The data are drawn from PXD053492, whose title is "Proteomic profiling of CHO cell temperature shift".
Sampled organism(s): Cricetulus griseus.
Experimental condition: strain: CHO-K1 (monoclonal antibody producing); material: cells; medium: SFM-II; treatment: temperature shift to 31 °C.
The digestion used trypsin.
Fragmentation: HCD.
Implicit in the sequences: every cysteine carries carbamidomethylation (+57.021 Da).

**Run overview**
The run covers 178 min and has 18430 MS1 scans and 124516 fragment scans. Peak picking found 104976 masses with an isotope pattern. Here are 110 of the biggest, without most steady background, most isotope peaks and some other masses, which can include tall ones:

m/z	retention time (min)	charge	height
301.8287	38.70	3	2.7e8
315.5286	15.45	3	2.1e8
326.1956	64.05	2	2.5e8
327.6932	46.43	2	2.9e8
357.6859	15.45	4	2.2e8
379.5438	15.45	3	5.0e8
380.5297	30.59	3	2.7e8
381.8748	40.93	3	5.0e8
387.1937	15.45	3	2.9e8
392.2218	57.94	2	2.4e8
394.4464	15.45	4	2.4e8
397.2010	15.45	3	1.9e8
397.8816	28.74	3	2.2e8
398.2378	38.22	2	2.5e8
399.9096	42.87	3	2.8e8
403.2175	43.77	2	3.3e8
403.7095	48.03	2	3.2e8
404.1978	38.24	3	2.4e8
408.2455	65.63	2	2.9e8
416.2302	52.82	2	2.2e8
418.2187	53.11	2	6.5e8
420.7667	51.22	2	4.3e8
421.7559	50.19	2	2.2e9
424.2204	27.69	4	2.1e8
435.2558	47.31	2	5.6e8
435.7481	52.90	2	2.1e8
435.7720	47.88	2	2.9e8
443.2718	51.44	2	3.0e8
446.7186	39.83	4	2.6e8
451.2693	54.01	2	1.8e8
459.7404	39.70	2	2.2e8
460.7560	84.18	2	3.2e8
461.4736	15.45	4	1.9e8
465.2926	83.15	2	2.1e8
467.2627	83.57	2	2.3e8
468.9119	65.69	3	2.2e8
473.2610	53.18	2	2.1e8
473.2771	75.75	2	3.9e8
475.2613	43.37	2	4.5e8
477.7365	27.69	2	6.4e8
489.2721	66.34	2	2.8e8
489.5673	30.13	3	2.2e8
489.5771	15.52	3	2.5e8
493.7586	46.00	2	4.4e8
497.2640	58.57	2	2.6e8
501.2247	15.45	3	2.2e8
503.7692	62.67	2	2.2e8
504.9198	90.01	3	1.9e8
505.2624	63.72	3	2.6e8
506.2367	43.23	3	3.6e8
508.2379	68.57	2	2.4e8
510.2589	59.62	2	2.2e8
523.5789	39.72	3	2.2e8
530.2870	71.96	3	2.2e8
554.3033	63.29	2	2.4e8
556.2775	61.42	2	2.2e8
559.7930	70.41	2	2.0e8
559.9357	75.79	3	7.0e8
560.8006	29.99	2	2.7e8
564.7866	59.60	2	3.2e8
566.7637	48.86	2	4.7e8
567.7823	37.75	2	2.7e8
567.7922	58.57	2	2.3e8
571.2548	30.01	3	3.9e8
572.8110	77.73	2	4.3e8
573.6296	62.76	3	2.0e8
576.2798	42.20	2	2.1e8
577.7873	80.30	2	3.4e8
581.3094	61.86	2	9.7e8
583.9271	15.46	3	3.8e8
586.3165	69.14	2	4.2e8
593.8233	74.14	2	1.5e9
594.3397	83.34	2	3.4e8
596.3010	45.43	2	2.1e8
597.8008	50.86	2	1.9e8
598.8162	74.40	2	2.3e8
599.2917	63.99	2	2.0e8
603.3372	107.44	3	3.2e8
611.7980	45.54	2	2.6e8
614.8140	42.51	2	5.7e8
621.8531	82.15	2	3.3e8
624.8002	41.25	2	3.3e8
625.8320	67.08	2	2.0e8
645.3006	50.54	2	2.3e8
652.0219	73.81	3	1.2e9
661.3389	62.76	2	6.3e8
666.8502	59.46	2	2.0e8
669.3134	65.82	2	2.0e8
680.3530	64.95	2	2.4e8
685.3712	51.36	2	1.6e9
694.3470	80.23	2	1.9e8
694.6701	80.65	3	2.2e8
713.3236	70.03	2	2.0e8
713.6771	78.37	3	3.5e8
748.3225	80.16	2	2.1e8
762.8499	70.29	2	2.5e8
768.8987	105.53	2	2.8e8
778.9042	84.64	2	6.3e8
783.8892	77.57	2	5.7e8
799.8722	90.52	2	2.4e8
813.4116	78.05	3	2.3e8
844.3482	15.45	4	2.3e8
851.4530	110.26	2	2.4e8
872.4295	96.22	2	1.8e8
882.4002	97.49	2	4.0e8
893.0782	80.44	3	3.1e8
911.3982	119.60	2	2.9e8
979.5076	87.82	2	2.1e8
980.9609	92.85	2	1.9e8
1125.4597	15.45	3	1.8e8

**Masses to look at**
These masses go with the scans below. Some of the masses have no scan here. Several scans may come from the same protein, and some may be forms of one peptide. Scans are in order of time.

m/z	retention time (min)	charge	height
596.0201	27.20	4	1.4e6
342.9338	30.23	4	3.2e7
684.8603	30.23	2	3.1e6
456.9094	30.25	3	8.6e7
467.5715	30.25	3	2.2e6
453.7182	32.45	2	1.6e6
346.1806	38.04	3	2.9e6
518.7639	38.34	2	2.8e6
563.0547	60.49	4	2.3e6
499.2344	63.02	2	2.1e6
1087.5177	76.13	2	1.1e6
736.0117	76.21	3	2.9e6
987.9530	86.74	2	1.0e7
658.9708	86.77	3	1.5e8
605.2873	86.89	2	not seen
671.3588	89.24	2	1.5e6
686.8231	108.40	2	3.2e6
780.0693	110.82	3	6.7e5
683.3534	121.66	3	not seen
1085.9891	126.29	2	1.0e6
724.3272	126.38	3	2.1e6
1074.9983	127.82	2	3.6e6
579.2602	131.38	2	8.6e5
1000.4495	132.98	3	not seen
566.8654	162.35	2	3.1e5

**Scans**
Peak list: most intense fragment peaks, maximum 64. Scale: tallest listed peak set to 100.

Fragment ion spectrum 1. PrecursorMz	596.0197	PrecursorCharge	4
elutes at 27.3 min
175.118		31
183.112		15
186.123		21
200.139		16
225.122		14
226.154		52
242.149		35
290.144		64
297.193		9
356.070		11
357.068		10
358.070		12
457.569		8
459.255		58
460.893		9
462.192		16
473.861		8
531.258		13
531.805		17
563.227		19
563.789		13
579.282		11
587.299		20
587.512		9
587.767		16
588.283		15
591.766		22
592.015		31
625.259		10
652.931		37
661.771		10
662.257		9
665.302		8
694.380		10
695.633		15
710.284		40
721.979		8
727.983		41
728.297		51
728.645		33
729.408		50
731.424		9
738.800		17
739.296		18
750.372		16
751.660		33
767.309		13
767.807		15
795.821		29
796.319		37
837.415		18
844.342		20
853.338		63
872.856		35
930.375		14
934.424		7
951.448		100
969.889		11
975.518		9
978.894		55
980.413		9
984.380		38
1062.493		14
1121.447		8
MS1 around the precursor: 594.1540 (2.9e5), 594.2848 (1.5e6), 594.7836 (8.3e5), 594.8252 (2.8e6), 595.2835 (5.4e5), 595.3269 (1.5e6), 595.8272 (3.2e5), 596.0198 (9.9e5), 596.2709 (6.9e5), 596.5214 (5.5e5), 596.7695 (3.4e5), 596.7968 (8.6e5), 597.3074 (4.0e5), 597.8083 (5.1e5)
Peptide candidates:
* KAPKPDGPGGGPGGSHMGGNYGDDR: almost certain, 99%
Protein: RNA-binding protein FUS (Fus, A0A061I8T7)
Peak assignments:
175.12 → y1
290.14 → y2
462.19 → y4
625.26 → y5
739.30 → y6
796.32 → y7
853.34 → y8
984.38 → y9
1121.45 → y10
661.77 → y13^2
710.28 → y14^2
473.86 → y14^3
738.80 → y15^2
767.31 → y16^2
795.82 → y17^2
844.34 → y18^2
563.23 → y18^3
872.86 → y19^2
930.38 → y20^2
978.89 → y21^2
652.93 → y21^3
695.63 → y22^3
727.98 → y23^3
751.66 → y24^3
200.14 → b2
297.19 → b3
694.38 → b7
587.30 → b14^2
969.89 → y21-H2O^2
183.11 → b2-NH3
951.45 → b21-H2O^2
591.77 → p-NH3^4
226.15 → internal PK
592.02 → p-NH3^4+i
767.81 → y16^2+i

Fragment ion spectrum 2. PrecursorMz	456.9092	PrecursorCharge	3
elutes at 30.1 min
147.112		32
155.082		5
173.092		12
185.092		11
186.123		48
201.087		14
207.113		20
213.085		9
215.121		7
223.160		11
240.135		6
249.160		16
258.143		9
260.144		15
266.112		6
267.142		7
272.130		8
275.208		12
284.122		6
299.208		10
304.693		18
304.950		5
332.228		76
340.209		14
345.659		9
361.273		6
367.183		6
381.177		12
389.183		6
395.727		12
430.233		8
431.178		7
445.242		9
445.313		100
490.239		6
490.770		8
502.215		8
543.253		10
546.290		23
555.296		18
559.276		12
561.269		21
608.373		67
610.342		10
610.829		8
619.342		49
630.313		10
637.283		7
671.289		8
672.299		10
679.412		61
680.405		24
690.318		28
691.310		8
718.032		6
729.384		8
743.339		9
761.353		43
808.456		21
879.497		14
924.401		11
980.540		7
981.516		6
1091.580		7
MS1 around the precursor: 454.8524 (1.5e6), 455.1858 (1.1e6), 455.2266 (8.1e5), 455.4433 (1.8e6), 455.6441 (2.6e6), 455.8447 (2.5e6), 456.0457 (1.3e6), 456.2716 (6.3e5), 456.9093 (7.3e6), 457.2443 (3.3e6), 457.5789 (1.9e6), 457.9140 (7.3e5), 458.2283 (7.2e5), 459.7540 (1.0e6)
Peptide candidates:
* MKETAEAYLGKK: almost certain, 99%
Protein: Endoplasmic reticulum chaperone BiP (HSPA5, G3I8R9)
Peak assignments:
147.11 → y1
275.21 → y2
332.23 → y3
445.31 → y4
223.16 → y4^2
608.37 → y5
304.69 → y5^2
679.41 → y6
340.21 → y6^2
808.46 → y7
879.50 → y8
980.54 → y9
490.77 → y9^2
555.30 → y10^2
619.34 → y11^2
260.14 → b2
389.18 → b3
490.24 → b4
561.27 → b5
690.32 → b6
345.66 → b6^2
761.35 → b7
381.18 → b7^2
924.40 → b8
395.73 → y7-H2O^2
1091.58 → y10-H2O
546.29 → y10-H2O^2
610.34 → y11-H2O^2
610.83 → y11-NH3^2
543.25 → b5-H2O
272.13 → b5-H2O^2
672.30 → b6-H2O
743.34 → b7-H2O
155.08 → internal TA-H2O
173.09 → internal TA
186.12 → internal GK
201.09 → internal AE
240.14 → internal KE-H2O
258.14 → internal KE
299.21 → internal LGK
431.18 → internal ETAE

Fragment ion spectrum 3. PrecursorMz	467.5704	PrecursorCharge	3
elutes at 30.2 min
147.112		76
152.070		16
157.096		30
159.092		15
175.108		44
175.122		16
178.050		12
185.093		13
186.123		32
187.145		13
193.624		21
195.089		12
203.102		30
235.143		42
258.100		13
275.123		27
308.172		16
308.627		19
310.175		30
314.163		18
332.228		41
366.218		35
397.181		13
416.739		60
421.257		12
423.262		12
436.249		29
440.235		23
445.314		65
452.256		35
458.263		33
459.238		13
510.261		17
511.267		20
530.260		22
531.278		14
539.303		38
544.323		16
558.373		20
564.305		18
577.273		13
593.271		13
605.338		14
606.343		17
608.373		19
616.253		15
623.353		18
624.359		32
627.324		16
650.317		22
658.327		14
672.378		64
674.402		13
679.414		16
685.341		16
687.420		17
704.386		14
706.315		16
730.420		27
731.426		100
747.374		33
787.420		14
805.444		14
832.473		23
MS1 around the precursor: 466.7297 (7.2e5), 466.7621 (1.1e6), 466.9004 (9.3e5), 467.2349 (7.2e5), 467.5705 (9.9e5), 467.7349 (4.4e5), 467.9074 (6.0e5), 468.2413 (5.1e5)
Against scan 2, this peptide measures about 31.98 Da heavier. Shared peaks include scan 2's y1, y3, y4, y5 and y6.
Peptide candidates:
* M[Dioxidation]KETAEAYLGKK: highly likely, 85%
Protein: Endoplasmic reticulum chaperone BiP (HSPA5, G3I8R9)
Peak assignments:
147.11 → y1
332.23 → y3
445.31 → y4
608.37 → y5
679.41 → y6
593.27 → b5
397.18 → b7^2

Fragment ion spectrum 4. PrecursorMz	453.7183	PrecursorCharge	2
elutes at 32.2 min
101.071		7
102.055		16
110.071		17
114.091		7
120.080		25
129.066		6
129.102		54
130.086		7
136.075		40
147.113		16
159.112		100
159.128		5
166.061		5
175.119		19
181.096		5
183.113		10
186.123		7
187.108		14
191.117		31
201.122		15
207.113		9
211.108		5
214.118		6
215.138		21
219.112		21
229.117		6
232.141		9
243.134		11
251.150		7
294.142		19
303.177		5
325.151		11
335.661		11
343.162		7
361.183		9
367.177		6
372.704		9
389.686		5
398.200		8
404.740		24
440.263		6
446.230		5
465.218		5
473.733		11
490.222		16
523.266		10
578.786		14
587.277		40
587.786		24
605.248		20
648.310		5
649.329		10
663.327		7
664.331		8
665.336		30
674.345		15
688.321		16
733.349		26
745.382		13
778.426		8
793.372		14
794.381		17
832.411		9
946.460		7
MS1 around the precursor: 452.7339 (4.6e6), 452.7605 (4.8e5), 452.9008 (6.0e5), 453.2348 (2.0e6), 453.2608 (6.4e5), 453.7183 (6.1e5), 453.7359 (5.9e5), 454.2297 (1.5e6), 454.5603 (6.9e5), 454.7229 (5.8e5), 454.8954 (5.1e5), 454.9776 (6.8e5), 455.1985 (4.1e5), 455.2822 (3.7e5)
Peptide candidates:
* AFTPEGER: almost certain, 99%
Protein: Endoplasmic reticulum chaperone BiP (HSPA5, G3I8R9)
Peak assignments:
175.12 → y1
361.18 → y3
490.22 → y4
587.28 → y5
294.14 → y5^2
688.32 → y6
219.11 → b2
335.66 → y6-H2O^2
191.12 → a2
102.06 → imm E
120.08 → imm F

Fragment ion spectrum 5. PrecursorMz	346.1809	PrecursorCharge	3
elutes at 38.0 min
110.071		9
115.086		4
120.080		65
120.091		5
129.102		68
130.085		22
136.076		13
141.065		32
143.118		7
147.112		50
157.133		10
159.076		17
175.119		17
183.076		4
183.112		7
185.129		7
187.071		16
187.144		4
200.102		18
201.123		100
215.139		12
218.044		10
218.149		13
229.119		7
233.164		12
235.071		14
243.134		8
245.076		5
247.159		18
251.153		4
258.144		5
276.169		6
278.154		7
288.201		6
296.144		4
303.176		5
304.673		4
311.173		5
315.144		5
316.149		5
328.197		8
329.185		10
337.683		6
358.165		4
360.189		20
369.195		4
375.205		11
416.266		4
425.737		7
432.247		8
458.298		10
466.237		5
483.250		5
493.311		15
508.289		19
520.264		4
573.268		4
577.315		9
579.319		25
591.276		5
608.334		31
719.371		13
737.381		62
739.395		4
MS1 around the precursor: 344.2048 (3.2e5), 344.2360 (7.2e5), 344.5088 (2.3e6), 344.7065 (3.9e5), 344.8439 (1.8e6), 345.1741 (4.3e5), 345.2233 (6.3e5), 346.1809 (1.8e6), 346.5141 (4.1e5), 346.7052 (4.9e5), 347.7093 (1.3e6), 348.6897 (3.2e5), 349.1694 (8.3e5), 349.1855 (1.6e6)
Peptide candidates:
* ADIEDFKAK: almost certain, 99%
Protein: Endoplasmic reticulum chaperone BiP (HSPA5, G3I8R9)
Peak assignments:
147.11 → y1
218.15 → y2
493.31 → y4
247.16 → y4^2
608.33 → y5
304.67 → y5^2
737.38 → y6
369.20 → y6^2
425.74 → y7^2
483.25 → y8^2
187.07 → b2
129.10 → y1-H2O
130.09 → y1-NH3
201.12 → y2-NH3
719.37 → y6-H2O
360.19 → y6-H2O^2
159.08 → a2
215.14 → internal IE-CO
229.12 → internal DI
243.13 → internal IE
245.08 → internal ED
276.17 → internal FK
120.08 → imm F

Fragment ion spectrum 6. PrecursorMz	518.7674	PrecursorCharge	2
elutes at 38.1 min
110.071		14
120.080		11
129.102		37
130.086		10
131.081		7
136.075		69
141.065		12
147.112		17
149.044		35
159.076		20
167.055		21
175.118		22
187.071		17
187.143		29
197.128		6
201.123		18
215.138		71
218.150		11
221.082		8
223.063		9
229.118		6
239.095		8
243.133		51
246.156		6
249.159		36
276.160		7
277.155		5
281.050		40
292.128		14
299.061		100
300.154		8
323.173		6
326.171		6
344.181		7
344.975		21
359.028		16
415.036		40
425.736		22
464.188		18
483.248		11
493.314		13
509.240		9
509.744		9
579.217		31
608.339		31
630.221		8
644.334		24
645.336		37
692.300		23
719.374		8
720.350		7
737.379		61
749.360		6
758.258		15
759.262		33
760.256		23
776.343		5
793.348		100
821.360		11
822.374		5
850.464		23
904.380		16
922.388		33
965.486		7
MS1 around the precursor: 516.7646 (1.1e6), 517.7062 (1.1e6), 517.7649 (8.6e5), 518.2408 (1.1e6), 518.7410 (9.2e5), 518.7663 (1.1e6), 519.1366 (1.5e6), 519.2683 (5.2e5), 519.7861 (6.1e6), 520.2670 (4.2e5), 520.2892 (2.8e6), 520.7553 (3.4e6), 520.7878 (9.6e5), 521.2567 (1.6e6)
The same neutral mass as scan 5, in a different charge state and at about the same time. The peaks in common include that scan's b2, y1, y2, y4, y5, y6, y7^2 and y8^2.
Peptide candidates:
* ADIEDFKAK: almost certain, 99%
Protein: Endoplasmic reticulum chaperone BiP (HSPA5, G3I8R9)
Peak assignments:
147.11 → y1
218.15 → y2
493.31 → y4
608.34 → y5
737.38 → y6
850.46 → y7
425.74 → y7^2
965.49 → y8
483.25 → y8^2
187.07 → b2
300.15 → b3
129.10 → y1-H2O
130.09 → y1-NH3
201.12 → y2-NH3
719.37 → y6-H2O
720.35 → y6-NH3
159.08 → a2
120.08 → imm F

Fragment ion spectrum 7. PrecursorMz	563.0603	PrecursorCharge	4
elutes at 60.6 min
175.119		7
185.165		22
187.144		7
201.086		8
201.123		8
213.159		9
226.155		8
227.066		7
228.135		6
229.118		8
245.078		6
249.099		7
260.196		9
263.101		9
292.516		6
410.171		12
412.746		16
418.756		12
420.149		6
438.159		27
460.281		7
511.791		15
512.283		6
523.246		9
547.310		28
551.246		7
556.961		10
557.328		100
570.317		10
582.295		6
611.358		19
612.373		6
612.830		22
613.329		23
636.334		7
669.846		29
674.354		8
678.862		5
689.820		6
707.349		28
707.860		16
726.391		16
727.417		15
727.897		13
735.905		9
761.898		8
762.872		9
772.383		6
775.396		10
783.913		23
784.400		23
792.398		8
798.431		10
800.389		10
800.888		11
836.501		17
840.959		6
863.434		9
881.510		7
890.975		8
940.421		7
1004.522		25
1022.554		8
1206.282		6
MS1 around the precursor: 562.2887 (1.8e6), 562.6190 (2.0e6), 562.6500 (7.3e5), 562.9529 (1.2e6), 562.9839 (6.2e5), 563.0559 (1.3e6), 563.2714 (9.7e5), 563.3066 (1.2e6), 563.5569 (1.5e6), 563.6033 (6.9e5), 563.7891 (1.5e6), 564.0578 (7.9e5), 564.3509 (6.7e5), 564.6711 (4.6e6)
Peptide candidates:
* VLAGQTLDINMAGEPKPNRPK: highly likely, 90%
Protein: HnRNP-associated with lethal yellow (Raly, G3HAN3)
Peak assignments:
611.36 → y5
836.50 → y7
418.76 → y7^2
1022.55 → y9
511.79 → y9^2
547.31 → y10^2
612.83 → y11^2
669.85 → y12^2
726.39 → y13^2
783.91 → y14^2
890.98 → y16^2
213.16 → b2
570.32 → b6
798.43 → b8
226.16 → y2-H2O
775.40 → y14-NH3^2
185.17 → a2
613.33 → y11^2+i

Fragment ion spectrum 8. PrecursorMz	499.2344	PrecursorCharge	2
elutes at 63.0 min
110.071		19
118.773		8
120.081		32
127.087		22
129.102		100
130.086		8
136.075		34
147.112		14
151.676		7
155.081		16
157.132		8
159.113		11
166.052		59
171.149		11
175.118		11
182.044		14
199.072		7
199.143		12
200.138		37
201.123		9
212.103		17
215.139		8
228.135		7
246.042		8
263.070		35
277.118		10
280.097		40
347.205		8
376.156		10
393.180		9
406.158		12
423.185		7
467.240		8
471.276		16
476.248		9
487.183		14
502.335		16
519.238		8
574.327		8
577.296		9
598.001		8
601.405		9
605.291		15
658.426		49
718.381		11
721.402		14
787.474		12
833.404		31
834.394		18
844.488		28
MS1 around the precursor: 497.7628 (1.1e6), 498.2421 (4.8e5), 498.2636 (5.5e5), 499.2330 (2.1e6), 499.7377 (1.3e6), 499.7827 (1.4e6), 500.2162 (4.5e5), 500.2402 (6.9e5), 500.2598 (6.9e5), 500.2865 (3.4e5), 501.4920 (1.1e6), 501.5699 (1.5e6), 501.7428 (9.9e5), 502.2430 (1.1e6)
Peptide candidates:
* AKFEELNM[Oxidation]: almost certain, 99%
Protein: Endoplasmic reticulum chaperone BiP (HSPA5, G3I8R9)
Peak assignments:
166.05 → y1
280.10 → y2
393.18 → y3
200.14 → b2
347.21 → b3
476.25 → b4
605.29 → b5
718.38 → b6
263.07 → y2-NH3
376.16 → y3-NH3
577.30 → a5
406.16 → internal FEE
120.08 → imm F

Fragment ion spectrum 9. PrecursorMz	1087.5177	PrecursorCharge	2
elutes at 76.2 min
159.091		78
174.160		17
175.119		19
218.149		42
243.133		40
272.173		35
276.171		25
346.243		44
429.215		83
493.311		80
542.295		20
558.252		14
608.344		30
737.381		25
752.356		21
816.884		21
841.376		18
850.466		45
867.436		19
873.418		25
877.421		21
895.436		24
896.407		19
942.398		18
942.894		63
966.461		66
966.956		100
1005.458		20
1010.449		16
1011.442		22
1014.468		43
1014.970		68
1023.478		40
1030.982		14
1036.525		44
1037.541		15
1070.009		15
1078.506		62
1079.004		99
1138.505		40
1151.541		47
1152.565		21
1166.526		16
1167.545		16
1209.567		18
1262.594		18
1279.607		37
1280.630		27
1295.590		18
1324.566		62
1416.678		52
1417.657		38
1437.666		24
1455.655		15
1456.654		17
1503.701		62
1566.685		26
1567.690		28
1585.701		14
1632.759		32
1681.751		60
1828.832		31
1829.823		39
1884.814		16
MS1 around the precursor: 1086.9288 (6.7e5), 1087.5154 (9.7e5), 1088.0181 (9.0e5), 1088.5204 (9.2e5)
Compared with scan 5, this peptide measures about 1137.50 Da heavier. Shared peaks include that scan's y2, y4, y5 and y6. Moved by the same mass, divided by the ion's charge: that scan's b2 to 1324.57 (b11 here), y5^2 to 873.42 (y15^2 here).
Peptide candidates:
* IEWLESHQDADIEDFKAK: almost certain, 99%
Protein: Endoplasmic reticulum chaperone BiP (HSPA5, G3I8R9)
Peak assignments:
218.15 → y2
346.24 → y3
493.31 → y4
608.34 → y5
737.38 → y6
850.47 → y7
1036.53 → y9
1151.54 → y10
1279.61 → y11
1416.68 → y12
1503.70 → y13
752.36 → y13^2
1632.76 → y14
816.88 → y14^2
873.42 → y15^2
966.46 → y16^2
1030.98 → y17^2
243.13 → b2
429.22 → b3
542.30 → b4
895.44 → b7
1023.48 → b8
1138.51 → b9
1209.57 → b10
1324.57 → b11
1437.67 → b12
1566.69 → b13
1681.75 → b14
841.38 → b14^2
1828.83 → b15
1014.47 → b17^2
1262.59 → y11-NH3
877.42 → b7-H2O
1005.46 → b17-H2O^2
867.44 → a7
1078.51 → p-H2O^2
1079.00 → p-NH3^2
276.17 → internal FK
558.25 → internal EWLE
159.09 → imm W
966.96 → y16^2+i
1014.97 → b17^2+i
1567.69 → b13+i
1829.82 → b15+i

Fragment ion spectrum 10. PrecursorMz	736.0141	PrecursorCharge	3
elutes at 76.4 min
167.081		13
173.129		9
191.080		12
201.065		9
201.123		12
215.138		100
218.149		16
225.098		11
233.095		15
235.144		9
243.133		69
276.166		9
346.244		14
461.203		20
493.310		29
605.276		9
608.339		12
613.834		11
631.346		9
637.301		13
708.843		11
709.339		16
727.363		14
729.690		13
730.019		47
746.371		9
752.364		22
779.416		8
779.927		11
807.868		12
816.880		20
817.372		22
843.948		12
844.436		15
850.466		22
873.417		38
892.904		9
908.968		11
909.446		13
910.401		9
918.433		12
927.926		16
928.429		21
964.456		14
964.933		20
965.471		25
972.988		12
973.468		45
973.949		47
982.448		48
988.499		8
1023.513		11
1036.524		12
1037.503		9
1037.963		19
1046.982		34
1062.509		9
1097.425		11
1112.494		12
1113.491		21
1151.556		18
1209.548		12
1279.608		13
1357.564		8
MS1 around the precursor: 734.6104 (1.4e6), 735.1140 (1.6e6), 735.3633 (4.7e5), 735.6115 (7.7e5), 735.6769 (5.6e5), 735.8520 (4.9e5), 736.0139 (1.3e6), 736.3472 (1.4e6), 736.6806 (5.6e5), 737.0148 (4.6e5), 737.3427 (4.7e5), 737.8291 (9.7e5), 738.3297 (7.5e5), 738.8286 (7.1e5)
Compared with scan 9, this peptide measures about 32.00 Da heavier. Recurring here: scan 9's y5, y7, y9, y10, y11, y13^2, y14^2 and y15^2. Moved by the same mass, divided by the ion's charge: scan 9's b3 to 461.20, y16^2 to 982.45, y17^2 to 1046.98.
Peptide candidates:
* IEW[Dioxidation]LESHQDADIEDFKAK: highly likely, 90%
Protein: Endoplasmic reticulum chaperone BiP (HSPA5, G3I8R9)
Peak assignments:
218.15 → y2
346.24 → y3
493.31 → y4
608.34 → y5
850.47 → y7
1036.52 → y9
1151.56 → y10
1279.61 → y11
708.84 → y12^2
752.36 → y13^2
816.88 → y14^2
873.42 → y15^2
982.45 → y16^2
1046.98 → y17^2
243.13 → b2
461.20 → b3
201.12 → y2-NH3
807.87 → y14-H2O^2
973.47 → y16-H2O^2
973.95 → y16-NH3^2
1037.96 → y17-H2O^2
215.14 → a2
730.02 → p-H2O^3
225.10 → internal SH
709.34 → y12^2+i

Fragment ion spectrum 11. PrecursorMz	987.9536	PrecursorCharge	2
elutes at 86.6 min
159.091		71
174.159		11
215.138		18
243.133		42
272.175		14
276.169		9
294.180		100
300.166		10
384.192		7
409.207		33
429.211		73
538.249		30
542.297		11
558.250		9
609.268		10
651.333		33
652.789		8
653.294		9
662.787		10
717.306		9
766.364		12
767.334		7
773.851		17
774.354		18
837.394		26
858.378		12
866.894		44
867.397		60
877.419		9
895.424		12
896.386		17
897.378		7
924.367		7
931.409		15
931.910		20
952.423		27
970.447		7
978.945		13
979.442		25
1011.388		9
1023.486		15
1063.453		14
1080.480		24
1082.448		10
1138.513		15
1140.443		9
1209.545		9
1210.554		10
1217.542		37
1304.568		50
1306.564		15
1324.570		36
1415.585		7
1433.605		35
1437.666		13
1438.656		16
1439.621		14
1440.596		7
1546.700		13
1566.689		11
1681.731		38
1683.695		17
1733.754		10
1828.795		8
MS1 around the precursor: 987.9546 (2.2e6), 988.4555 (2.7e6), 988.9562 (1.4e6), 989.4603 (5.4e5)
Against scan 9, this peptide measures about 199.13 Da lighter. Shared peaks include scan 9's b8, b9, b10, b11, b12, b13, b14 and b15. Moved by the same mass: that scan's y4 to 294.18 (y2 here), y5 to 409.21 (y3 here), y6 to 538.25 (y4 here), y7 to 651.33 (y5 here), y9 to 837.39 (y7 here).
Peptide candidates:
* IEWLESHQDADIEDFK: almost certain, 99%
Protein: Endoplasmic reticulum chaperone BiP (HSPA5, G3I8R9)
Peak assignments:
294.18 → y2
409.21 → y3
538.25 → y4
651.33 → y5
766.36 → y6
837.39 → y7
952.42 → y8
1080.48 → y9
1217.54 → y10
609.27 → y10^2
1304.57 → y11
652.79 → y11^2
1433.61 → y12
717.31 → y12^2
1546.70 → y13
773.85 → y13^2
866.89 → y14^2
931.41 → y15^2
243.13 → b2
429.21 → b3
542.30 → b4
895.42 → b7
1023.49 → b8
1138.51 → b9
1209.55 → b10
1324.57 → b11
662.79 → b11^2
1437.67 → b12
1566.69 → b13
1681.73 → b14
1828.80 → b15
276.17 → y2-H2O
1063.45 → y9-NH3
1415.59 → y12-H2O
858.38 → y14-NH3^2
877.42 → b7-H2O
1306.56 → b11-H2O
215.14 → a2
978.95 → p-H2O^2
979.44 → p-NH3^2
558.25 → internal EWLE
159.09 → imm W
653.29 → y11^2+i
774.35 → y13^2+i
867.40 → y14^2+i
931.91 → y15^2+i
1210.55 → b10+i

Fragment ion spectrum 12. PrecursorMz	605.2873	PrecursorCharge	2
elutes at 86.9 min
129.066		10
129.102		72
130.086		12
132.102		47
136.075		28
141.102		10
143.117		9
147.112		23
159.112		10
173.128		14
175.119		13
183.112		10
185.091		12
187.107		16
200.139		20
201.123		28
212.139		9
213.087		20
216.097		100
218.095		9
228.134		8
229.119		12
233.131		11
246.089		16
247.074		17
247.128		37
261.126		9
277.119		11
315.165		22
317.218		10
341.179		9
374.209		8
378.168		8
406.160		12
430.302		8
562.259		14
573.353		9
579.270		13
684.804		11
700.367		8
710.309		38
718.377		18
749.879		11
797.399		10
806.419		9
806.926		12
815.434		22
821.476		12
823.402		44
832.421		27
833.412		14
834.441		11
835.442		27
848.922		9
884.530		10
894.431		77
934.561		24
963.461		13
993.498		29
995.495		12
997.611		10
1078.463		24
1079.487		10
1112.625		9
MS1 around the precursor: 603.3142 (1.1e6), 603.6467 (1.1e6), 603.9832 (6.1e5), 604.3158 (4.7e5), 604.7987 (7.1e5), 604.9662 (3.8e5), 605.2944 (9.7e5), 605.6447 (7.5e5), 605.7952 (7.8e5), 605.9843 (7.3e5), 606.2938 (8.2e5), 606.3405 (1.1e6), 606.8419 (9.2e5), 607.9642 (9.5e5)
Against scan 8, the neutral mass is about 212.11 Da heavier. Shared peaks include scan 8's b2 and b6. Shifted by that mass: scan 8's y1 to 378.17 (y3 here).
Peptide candidates:
* AKFEELNMDL: highly likely, 90%
Protein: Endoplasmic reticulum chaperone BiP (HSPA5, G3I8R9)
Peak assignments:
132.10 → y1
247.13 → y2
378.17 → y3
200.14 → b2
718.38 → b6
832.42 → b7
963.46 → b8
229.12 → y2-H2O
183.11 → b2-NH3
700.37 → b6-H2O

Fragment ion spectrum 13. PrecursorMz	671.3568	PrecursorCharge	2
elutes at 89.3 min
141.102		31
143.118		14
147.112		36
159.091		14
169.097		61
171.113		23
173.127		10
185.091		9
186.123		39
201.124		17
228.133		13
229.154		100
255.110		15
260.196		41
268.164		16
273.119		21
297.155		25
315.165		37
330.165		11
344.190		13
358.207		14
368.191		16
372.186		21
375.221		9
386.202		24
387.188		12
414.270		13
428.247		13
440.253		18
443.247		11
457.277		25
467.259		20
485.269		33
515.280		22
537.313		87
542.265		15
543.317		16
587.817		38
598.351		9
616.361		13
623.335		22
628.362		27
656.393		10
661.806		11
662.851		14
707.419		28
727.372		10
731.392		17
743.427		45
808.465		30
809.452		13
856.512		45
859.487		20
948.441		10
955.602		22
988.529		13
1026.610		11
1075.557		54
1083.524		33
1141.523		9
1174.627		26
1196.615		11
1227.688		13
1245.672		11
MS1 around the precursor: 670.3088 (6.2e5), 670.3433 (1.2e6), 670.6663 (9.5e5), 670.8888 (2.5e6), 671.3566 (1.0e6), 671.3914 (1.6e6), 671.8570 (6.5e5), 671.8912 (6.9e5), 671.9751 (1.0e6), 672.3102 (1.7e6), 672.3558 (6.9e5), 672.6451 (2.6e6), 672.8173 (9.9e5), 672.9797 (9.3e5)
Peptide candidates:
* GTFDLTGIPPAPR: about even, 50%
Protein: Endoplasmic reticulum chaperone BiP (HSPA5, G3I8R9), if the peptide is right
Peak assignments:
440.25 → y4
537.31 → y5
707.42 → y7
808.47 → y8
662.85 → p-NH3^2

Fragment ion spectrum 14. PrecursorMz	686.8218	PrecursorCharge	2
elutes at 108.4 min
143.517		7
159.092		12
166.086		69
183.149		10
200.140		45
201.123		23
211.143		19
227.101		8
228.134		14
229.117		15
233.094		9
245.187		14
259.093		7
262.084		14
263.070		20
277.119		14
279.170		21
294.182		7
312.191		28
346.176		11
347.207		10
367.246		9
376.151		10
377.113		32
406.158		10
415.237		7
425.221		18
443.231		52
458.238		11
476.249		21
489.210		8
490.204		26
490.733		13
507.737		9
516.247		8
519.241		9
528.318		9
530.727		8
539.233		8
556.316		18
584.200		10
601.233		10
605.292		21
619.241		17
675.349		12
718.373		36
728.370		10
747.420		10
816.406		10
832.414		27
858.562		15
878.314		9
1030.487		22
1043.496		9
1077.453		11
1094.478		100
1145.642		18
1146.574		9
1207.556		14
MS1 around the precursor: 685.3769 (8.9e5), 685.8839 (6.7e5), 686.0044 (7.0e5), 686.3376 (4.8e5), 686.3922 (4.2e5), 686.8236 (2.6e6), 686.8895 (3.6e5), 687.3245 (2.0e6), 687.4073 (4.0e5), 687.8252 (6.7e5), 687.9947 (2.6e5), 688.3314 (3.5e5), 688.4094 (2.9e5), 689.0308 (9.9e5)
Compared with scan 8, the neutral mass is about 375.17 Da heavier. Shared peaks include scan 8's b2, b3, b4, b5 and b6.
Peptide candidates:
* AKFEELNM[Oxidation]DLF: almost certain, 99%
Protein: Endoplasmic reticulum chaperone BiP (HSPA5, G3I8R9)
Peak assignments:
166.09 → y1
279.17 → y2
200.14 → b2
347.21 → b3
476.25 → b4
605.29 → b5
718.37 → b6
832.41 → b7
1094.48 → b9
1207.56 → b10
458.24 → b4-H2O
1030.49 → b9-CH4SO
1077.45 → b9-NH3
539.23 → b9-NH3^2
376.15 → internal M[Oxidation]DL
377.11 → internal NM[Oxidation]D
406.16 → internal FEE
519.24 → internal FEEL

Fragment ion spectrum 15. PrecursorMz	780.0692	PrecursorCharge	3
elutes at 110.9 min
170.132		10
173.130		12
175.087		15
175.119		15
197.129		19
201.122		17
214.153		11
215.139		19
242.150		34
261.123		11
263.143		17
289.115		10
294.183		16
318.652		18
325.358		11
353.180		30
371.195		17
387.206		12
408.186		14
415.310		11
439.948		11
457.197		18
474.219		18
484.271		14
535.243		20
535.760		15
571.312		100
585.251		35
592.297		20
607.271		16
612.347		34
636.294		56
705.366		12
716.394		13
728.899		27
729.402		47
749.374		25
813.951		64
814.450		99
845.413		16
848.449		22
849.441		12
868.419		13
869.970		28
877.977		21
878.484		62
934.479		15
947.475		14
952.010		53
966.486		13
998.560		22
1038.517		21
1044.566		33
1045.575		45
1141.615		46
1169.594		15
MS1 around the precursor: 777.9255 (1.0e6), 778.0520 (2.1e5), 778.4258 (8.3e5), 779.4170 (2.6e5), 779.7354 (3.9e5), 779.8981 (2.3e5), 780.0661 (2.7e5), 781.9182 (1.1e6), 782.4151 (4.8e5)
Peptide candidates:
* ELQLQPTEEQPPVVLPGFCR picked at isotope +1: highly likely, 90%
Protein: Next to BRCA1 gene 1 protein (Nbr1, A0A061I2H1)
Peak assignments:
175.12 → y1
636.29 → y5
318.65 → y5^2
749.37 → y6
848.45 → y7
1044.57 → y9
1141.62 → y10
571.31 → y10^2
371.20 → b3
484.27 → b4
612.35 → b5
353.18 → b3-H2O
215.14 → a2
294.18 → internal PPV
585.25 → internal PTEEQ
1045.58 → y9+i

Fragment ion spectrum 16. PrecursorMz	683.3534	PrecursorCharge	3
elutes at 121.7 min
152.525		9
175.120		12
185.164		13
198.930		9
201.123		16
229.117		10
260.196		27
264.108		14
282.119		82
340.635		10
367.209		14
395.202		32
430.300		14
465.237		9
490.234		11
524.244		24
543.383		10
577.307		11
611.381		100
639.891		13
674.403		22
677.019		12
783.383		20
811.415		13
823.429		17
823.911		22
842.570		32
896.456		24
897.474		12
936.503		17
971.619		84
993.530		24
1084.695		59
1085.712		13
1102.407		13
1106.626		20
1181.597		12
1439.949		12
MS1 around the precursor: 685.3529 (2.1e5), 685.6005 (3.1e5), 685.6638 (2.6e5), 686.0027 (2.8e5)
Peptide candidates: unassigned

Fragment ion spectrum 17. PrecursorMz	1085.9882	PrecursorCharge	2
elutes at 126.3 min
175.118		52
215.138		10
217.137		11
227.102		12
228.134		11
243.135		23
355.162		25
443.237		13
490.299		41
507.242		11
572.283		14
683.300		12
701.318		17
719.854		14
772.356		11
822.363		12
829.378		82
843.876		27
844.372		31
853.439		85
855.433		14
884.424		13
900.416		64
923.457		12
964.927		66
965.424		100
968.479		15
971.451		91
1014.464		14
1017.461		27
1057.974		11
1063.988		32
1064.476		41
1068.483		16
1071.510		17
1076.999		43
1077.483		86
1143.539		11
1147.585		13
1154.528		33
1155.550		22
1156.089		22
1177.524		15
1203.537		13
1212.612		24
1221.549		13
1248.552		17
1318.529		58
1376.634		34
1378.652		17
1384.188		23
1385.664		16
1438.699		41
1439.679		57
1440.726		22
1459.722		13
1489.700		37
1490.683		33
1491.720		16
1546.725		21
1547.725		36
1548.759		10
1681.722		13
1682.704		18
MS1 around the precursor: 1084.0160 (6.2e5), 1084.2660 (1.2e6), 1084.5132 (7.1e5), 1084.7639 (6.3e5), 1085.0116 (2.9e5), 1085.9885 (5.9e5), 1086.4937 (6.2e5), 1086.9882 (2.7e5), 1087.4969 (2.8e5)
Peptide candidates:
* IEIESFFEGEDFSETLTR and a sodium ion in place of a proton (+21.982 Da), position not fixed by the fragments: about even, 40%
Protein: Endoplasmic reticulum chaperone BiP (HSPA5, G3I8R9), if the peptide is right
Peak assignments:
175.12 → y1
490.30 → y4
853.44 → y7
968.48 → y8
1154.53 → y10
843.88 → y14^2
964.93 → y16^2
243.14 → b2
572.28 → b5
1017.46 → b8
1203.54 → b10
1318.53 → b11
215.14 → a2
1077.00 → p-H2O^2
1077.48 → p-NH3^2
844.37 → y14^2+i
965.42 → y16^2+i

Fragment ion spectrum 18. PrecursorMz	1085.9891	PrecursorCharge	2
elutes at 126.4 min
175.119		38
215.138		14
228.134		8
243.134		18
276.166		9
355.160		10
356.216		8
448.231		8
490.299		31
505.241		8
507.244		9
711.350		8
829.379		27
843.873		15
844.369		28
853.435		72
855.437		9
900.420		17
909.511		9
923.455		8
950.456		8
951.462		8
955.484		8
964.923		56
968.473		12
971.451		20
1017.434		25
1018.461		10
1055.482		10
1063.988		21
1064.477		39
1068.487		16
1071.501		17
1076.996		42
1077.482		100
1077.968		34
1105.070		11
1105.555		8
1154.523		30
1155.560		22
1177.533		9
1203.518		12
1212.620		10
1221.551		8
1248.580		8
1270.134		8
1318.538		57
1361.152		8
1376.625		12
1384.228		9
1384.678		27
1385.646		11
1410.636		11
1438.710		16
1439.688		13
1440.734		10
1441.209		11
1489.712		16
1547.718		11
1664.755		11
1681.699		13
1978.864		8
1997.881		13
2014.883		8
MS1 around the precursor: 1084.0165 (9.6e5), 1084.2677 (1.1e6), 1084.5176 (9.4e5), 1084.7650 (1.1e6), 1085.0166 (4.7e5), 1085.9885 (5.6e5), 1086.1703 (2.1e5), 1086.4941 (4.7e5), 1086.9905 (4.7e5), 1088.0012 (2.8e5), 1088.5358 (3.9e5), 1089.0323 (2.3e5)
Peptide candidates:
* IEIESFFEGEDFSETLTR with a sodium ion in place of a proton (+21.982 Da); the site is not settled: highly likely, 90%
Protein: Endoplasmic reticulum chaperone BiP (HSPA5, G3I8R9)
Peak assignments:
175.12 → y1
276.17 → y2
490.30 → y4
853.44 → y7
968.47 → y8
1154.52 → y10
1664.76 → y14
964.92 → y16^2
243.13 → b2
356.22 → b3
507.24 → b4
1017.43 → b8
1203.52 → b10
1318.54 → b11
1681.70 → b14
950.46 → y8-H2O
1978.86 → b17-H2O
215.14 → a2
1077.00 → p-H2O^2
1077.48 → p-NH3^2
951.46 → y8-H2O+i

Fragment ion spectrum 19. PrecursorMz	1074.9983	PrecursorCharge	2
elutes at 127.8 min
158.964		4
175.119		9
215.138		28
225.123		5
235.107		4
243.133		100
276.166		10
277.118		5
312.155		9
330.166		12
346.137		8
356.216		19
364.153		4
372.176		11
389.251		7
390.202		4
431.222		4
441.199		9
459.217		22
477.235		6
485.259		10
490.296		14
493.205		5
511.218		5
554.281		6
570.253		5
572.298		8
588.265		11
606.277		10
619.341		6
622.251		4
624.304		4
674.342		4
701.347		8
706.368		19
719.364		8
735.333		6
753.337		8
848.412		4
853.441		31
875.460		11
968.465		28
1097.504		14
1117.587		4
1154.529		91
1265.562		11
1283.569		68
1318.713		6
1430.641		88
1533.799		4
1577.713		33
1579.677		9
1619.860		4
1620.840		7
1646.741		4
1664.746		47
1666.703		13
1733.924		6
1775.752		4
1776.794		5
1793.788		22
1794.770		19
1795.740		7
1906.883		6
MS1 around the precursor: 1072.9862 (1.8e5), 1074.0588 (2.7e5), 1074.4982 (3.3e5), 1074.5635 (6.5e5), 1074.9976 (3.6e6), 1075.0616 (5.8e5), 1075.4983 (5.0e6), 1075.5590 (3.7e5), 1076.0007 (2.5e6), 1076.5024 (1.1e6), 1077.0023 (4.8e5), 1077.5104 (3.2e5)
Relative to scan 18, the neutral mass is about 21.98 Da lighter. Recurring here: that scan's b3, y1, y2, y4, y7, y8, y10 and y14. Moved by the same mass: scan 18's b4 to 485.26.
Peptide candidates:
* IEIESFFEGEDFSETLTR: almost certain, 99%
Protein: Endoplasmic reticulum chaperone BiP (HSPA5, G3I8R9)
Peak assignments:
175.12 → y1
276.17 → y2
389.25 → y3
490.30 → y4
619.34 → y5
706.37 → y6
853.44 → y7
968.47 → y8
1097.50 → y9
1154.53 → y10
1283.57 → y11
1430.64 → y12
1577.71 → y13
1664.75 → y14
1793.79 → y15
1906.88 → y16
243.13 → b2
356.22 → b3
485.26 → b4
572.30 → b5
719.36 → b6
1265.56 → y11-H2O
1646.74 → y14-H2O
1775.75 → y15-H2O
225.12 → b2-H2O
554.28 → b5-H2O
701.35 → b6-H2O
848.41 → b7-H2O
215.14 → a2
235.11 → internal SF
277.12 → internal FE
312.16 → internal IES-H2O
330.17 → internal IES
372.18 → internal EIE
477.24 → internal IESF
511.22 → internal ESFF

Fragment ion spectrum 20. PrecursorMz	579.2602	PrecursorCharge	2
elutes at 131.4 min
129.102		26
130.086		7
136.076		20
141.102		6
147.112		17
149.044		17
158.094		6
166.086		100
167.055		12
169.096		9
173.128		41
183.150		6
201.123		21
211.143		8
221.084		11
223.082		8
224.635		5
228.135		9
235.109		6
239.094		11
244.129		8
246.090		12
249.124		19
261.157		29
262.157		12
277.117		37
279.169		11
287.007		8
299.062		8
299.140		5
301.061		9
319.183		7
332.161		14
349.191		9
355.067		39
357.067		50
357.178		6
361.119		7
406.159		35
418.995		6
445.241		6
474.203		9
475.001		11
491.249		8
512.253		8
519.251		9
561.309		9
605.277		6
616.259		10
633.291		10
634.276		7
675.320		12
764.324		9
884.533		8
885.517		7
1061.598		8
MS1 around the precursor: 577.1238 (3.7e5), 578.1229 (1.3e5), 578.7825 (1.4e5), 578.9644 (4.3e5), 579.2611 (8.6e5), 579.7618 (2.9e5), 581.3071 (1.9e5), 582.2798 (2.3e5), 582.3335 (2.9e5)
Peptide candidates:
* FEELNMDLF: almost certain, 99%
Protein: Endoplasmic reticulum chaperone BiP (HSPA5, G3I8R9)
Peak assignments:
166.09 → y1
279.17 → y2
277.12 → b2
406.16 → b3
519.25 → b4
633.29 → b5
764.32 → b6
261.16 → y2-H2O
616.26 → b5-NH3
249.12 → a2
491.25 → a4
357.18 → internal ELN
361.12 → internal NMD
474.20 → internal LNMD

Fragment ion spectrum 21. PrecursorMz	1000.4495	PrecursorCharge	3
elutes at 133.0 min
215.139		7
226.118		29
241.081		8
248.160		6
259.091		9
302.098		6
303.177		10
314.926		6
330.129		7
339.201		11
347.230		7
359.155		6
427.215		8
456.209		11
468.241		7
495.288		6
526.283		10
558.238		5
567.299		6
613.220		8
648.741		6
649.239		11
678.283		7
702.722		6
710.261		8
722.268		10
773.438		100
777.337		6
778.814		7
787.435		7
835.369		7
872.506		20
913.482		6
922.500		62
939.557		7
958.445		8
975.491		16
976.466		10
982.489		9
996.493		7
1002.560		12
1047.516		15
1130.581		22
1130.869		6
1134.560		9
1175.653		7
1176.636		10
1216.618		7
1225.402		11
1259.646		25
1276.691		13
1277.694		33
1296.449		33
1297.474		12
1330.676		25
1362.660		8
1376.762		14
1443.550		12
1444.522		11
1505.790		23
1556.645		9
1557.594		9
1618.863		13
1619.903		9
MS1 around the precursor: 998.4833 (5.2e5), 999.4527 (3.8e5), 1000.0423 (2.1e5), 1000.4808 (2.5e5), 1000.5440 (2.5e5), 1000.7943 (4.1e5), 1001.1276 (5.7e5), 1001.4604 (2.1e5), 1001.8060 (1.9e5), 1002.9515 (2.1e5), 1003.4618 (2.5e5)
Peptide candidates:
* ADDFTCEQEEAFLLAEEEVPLSEVTK: highly likely, 90%
Protein: Next to BRCA1 gene 1 protein (Nbr1, A0A061I2H1)
Peak assignments:
248.16 → y2
347.23 → y3
773.44 → y7
872.51 → y8
1130.58 → y10
1259.65 → y11
1330.68 → y12
302.10 → b3
1296.45 → b11
1443.55 → b12
1556.65 → b13
330.13 → internal EEA
427.22 → internal PLSE
526.28 → internal PLSEV

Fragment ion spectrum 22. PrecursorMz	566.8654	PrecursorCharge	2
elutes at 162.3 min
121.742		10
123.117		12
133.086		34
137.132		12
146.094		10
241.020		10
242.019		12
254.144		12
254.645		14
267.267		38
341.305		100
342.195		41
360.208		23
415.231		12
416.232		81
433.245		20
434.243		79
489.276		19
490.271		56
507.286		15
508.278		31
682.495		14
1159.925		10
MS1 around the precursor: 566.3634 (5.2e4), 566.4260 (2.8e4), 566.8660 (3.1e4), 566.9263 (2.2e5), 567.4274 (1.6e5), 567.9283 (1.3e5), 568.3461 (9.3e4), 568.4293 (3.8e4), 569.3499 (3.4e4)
Peptide candidates: no confident match

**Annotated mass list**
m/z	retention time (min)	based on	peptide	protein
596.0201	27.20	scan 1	KAPKPDGPGGGPGGSHMGGNYGDDR	Fus
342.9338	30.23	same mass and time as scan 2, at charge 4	MKETAEAYLGKK	HSPA5
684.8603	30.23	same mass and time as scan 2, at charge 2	MKETAEAYLGKK	HSPA5
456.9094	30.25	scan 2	MKETAEAYLGKK	HSPA5
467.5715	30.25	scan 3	M[Dioxidation]KETAEAYLGKK	HSPA5
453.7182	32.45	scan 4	AFTPEGER	HSPA5
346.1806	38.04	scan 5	ADIEDFKAK	HSPA5
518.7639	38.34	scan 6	ADIEDFKAK	HSPA5
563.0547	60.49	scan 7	VLAGQTLDINMAGEPKPNRPK	Raly
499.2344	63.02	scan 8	AKFEELNM[Oxidation]	HSPA5
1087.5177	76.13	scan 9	IEWLESHQDADIEDFKAK	HSPA5
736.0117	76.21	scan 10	IEW[Dioxidation]LESHQDADIEDFKAK	HSPA5
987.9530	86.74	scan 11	IEWLESHQDADIEDFK	HSPA5
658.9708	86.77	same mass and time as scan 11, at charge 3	IEWLESHQDADIEDFK	HSPA5
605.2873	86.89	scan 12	AKFEELNMDL	HSPA5
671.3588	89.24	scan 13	GTFDLTGIPPAPR (only a guess)	HSPA5, if the peptide is right
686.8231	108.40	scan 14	AKFEELNM[Oxidation]DLF	HSPA5
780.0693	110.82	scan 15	ELQLQPTEEQPPVVLPGFCR picked at isotope +1	Nbr1
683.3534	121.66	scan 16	unknown	-
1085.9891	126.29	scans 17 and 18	IEIESFFEGEDFSETLTR + a sodium ion in place of a proton (+21.982 Da) (site open)	HSPA5
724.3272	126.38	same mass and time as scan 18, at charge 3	IEIESFFEGEDFSETLTR with a sodium ion in place of a proton (+21.982 Da) (unlocalised)	HSPA5
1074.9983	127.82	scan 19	IEIESFFEGEDFSETLTR	HSPA5
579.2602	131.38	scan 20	FEELNMDLF	HSPA5
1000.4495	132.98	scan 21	ADDFTCEQEEAFLLAEEEVPLSEVTK	Nbr1
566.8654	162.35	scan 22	unknown	-

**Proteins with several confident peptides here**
- Scans 2, 3, 4, 5, 6, 8, 9, 10, 11, 12, 14, 18, 19 and 20: 10 peptides of Endoplasmic reticulum chaperone BiP (HSPA5, G3I8R9). These scans cover residues 67-74, 153-164, 307-335 and 602-619 of its 654 residues. Scans 13 and 17 may belong here too.
- Scans 15 and 21: 2 peptides of Next to BRCA1 gene 1 protein (Nbr1, A0A061I2H1). These scans cover residues 504-529 and 681-700 of its 979 residues.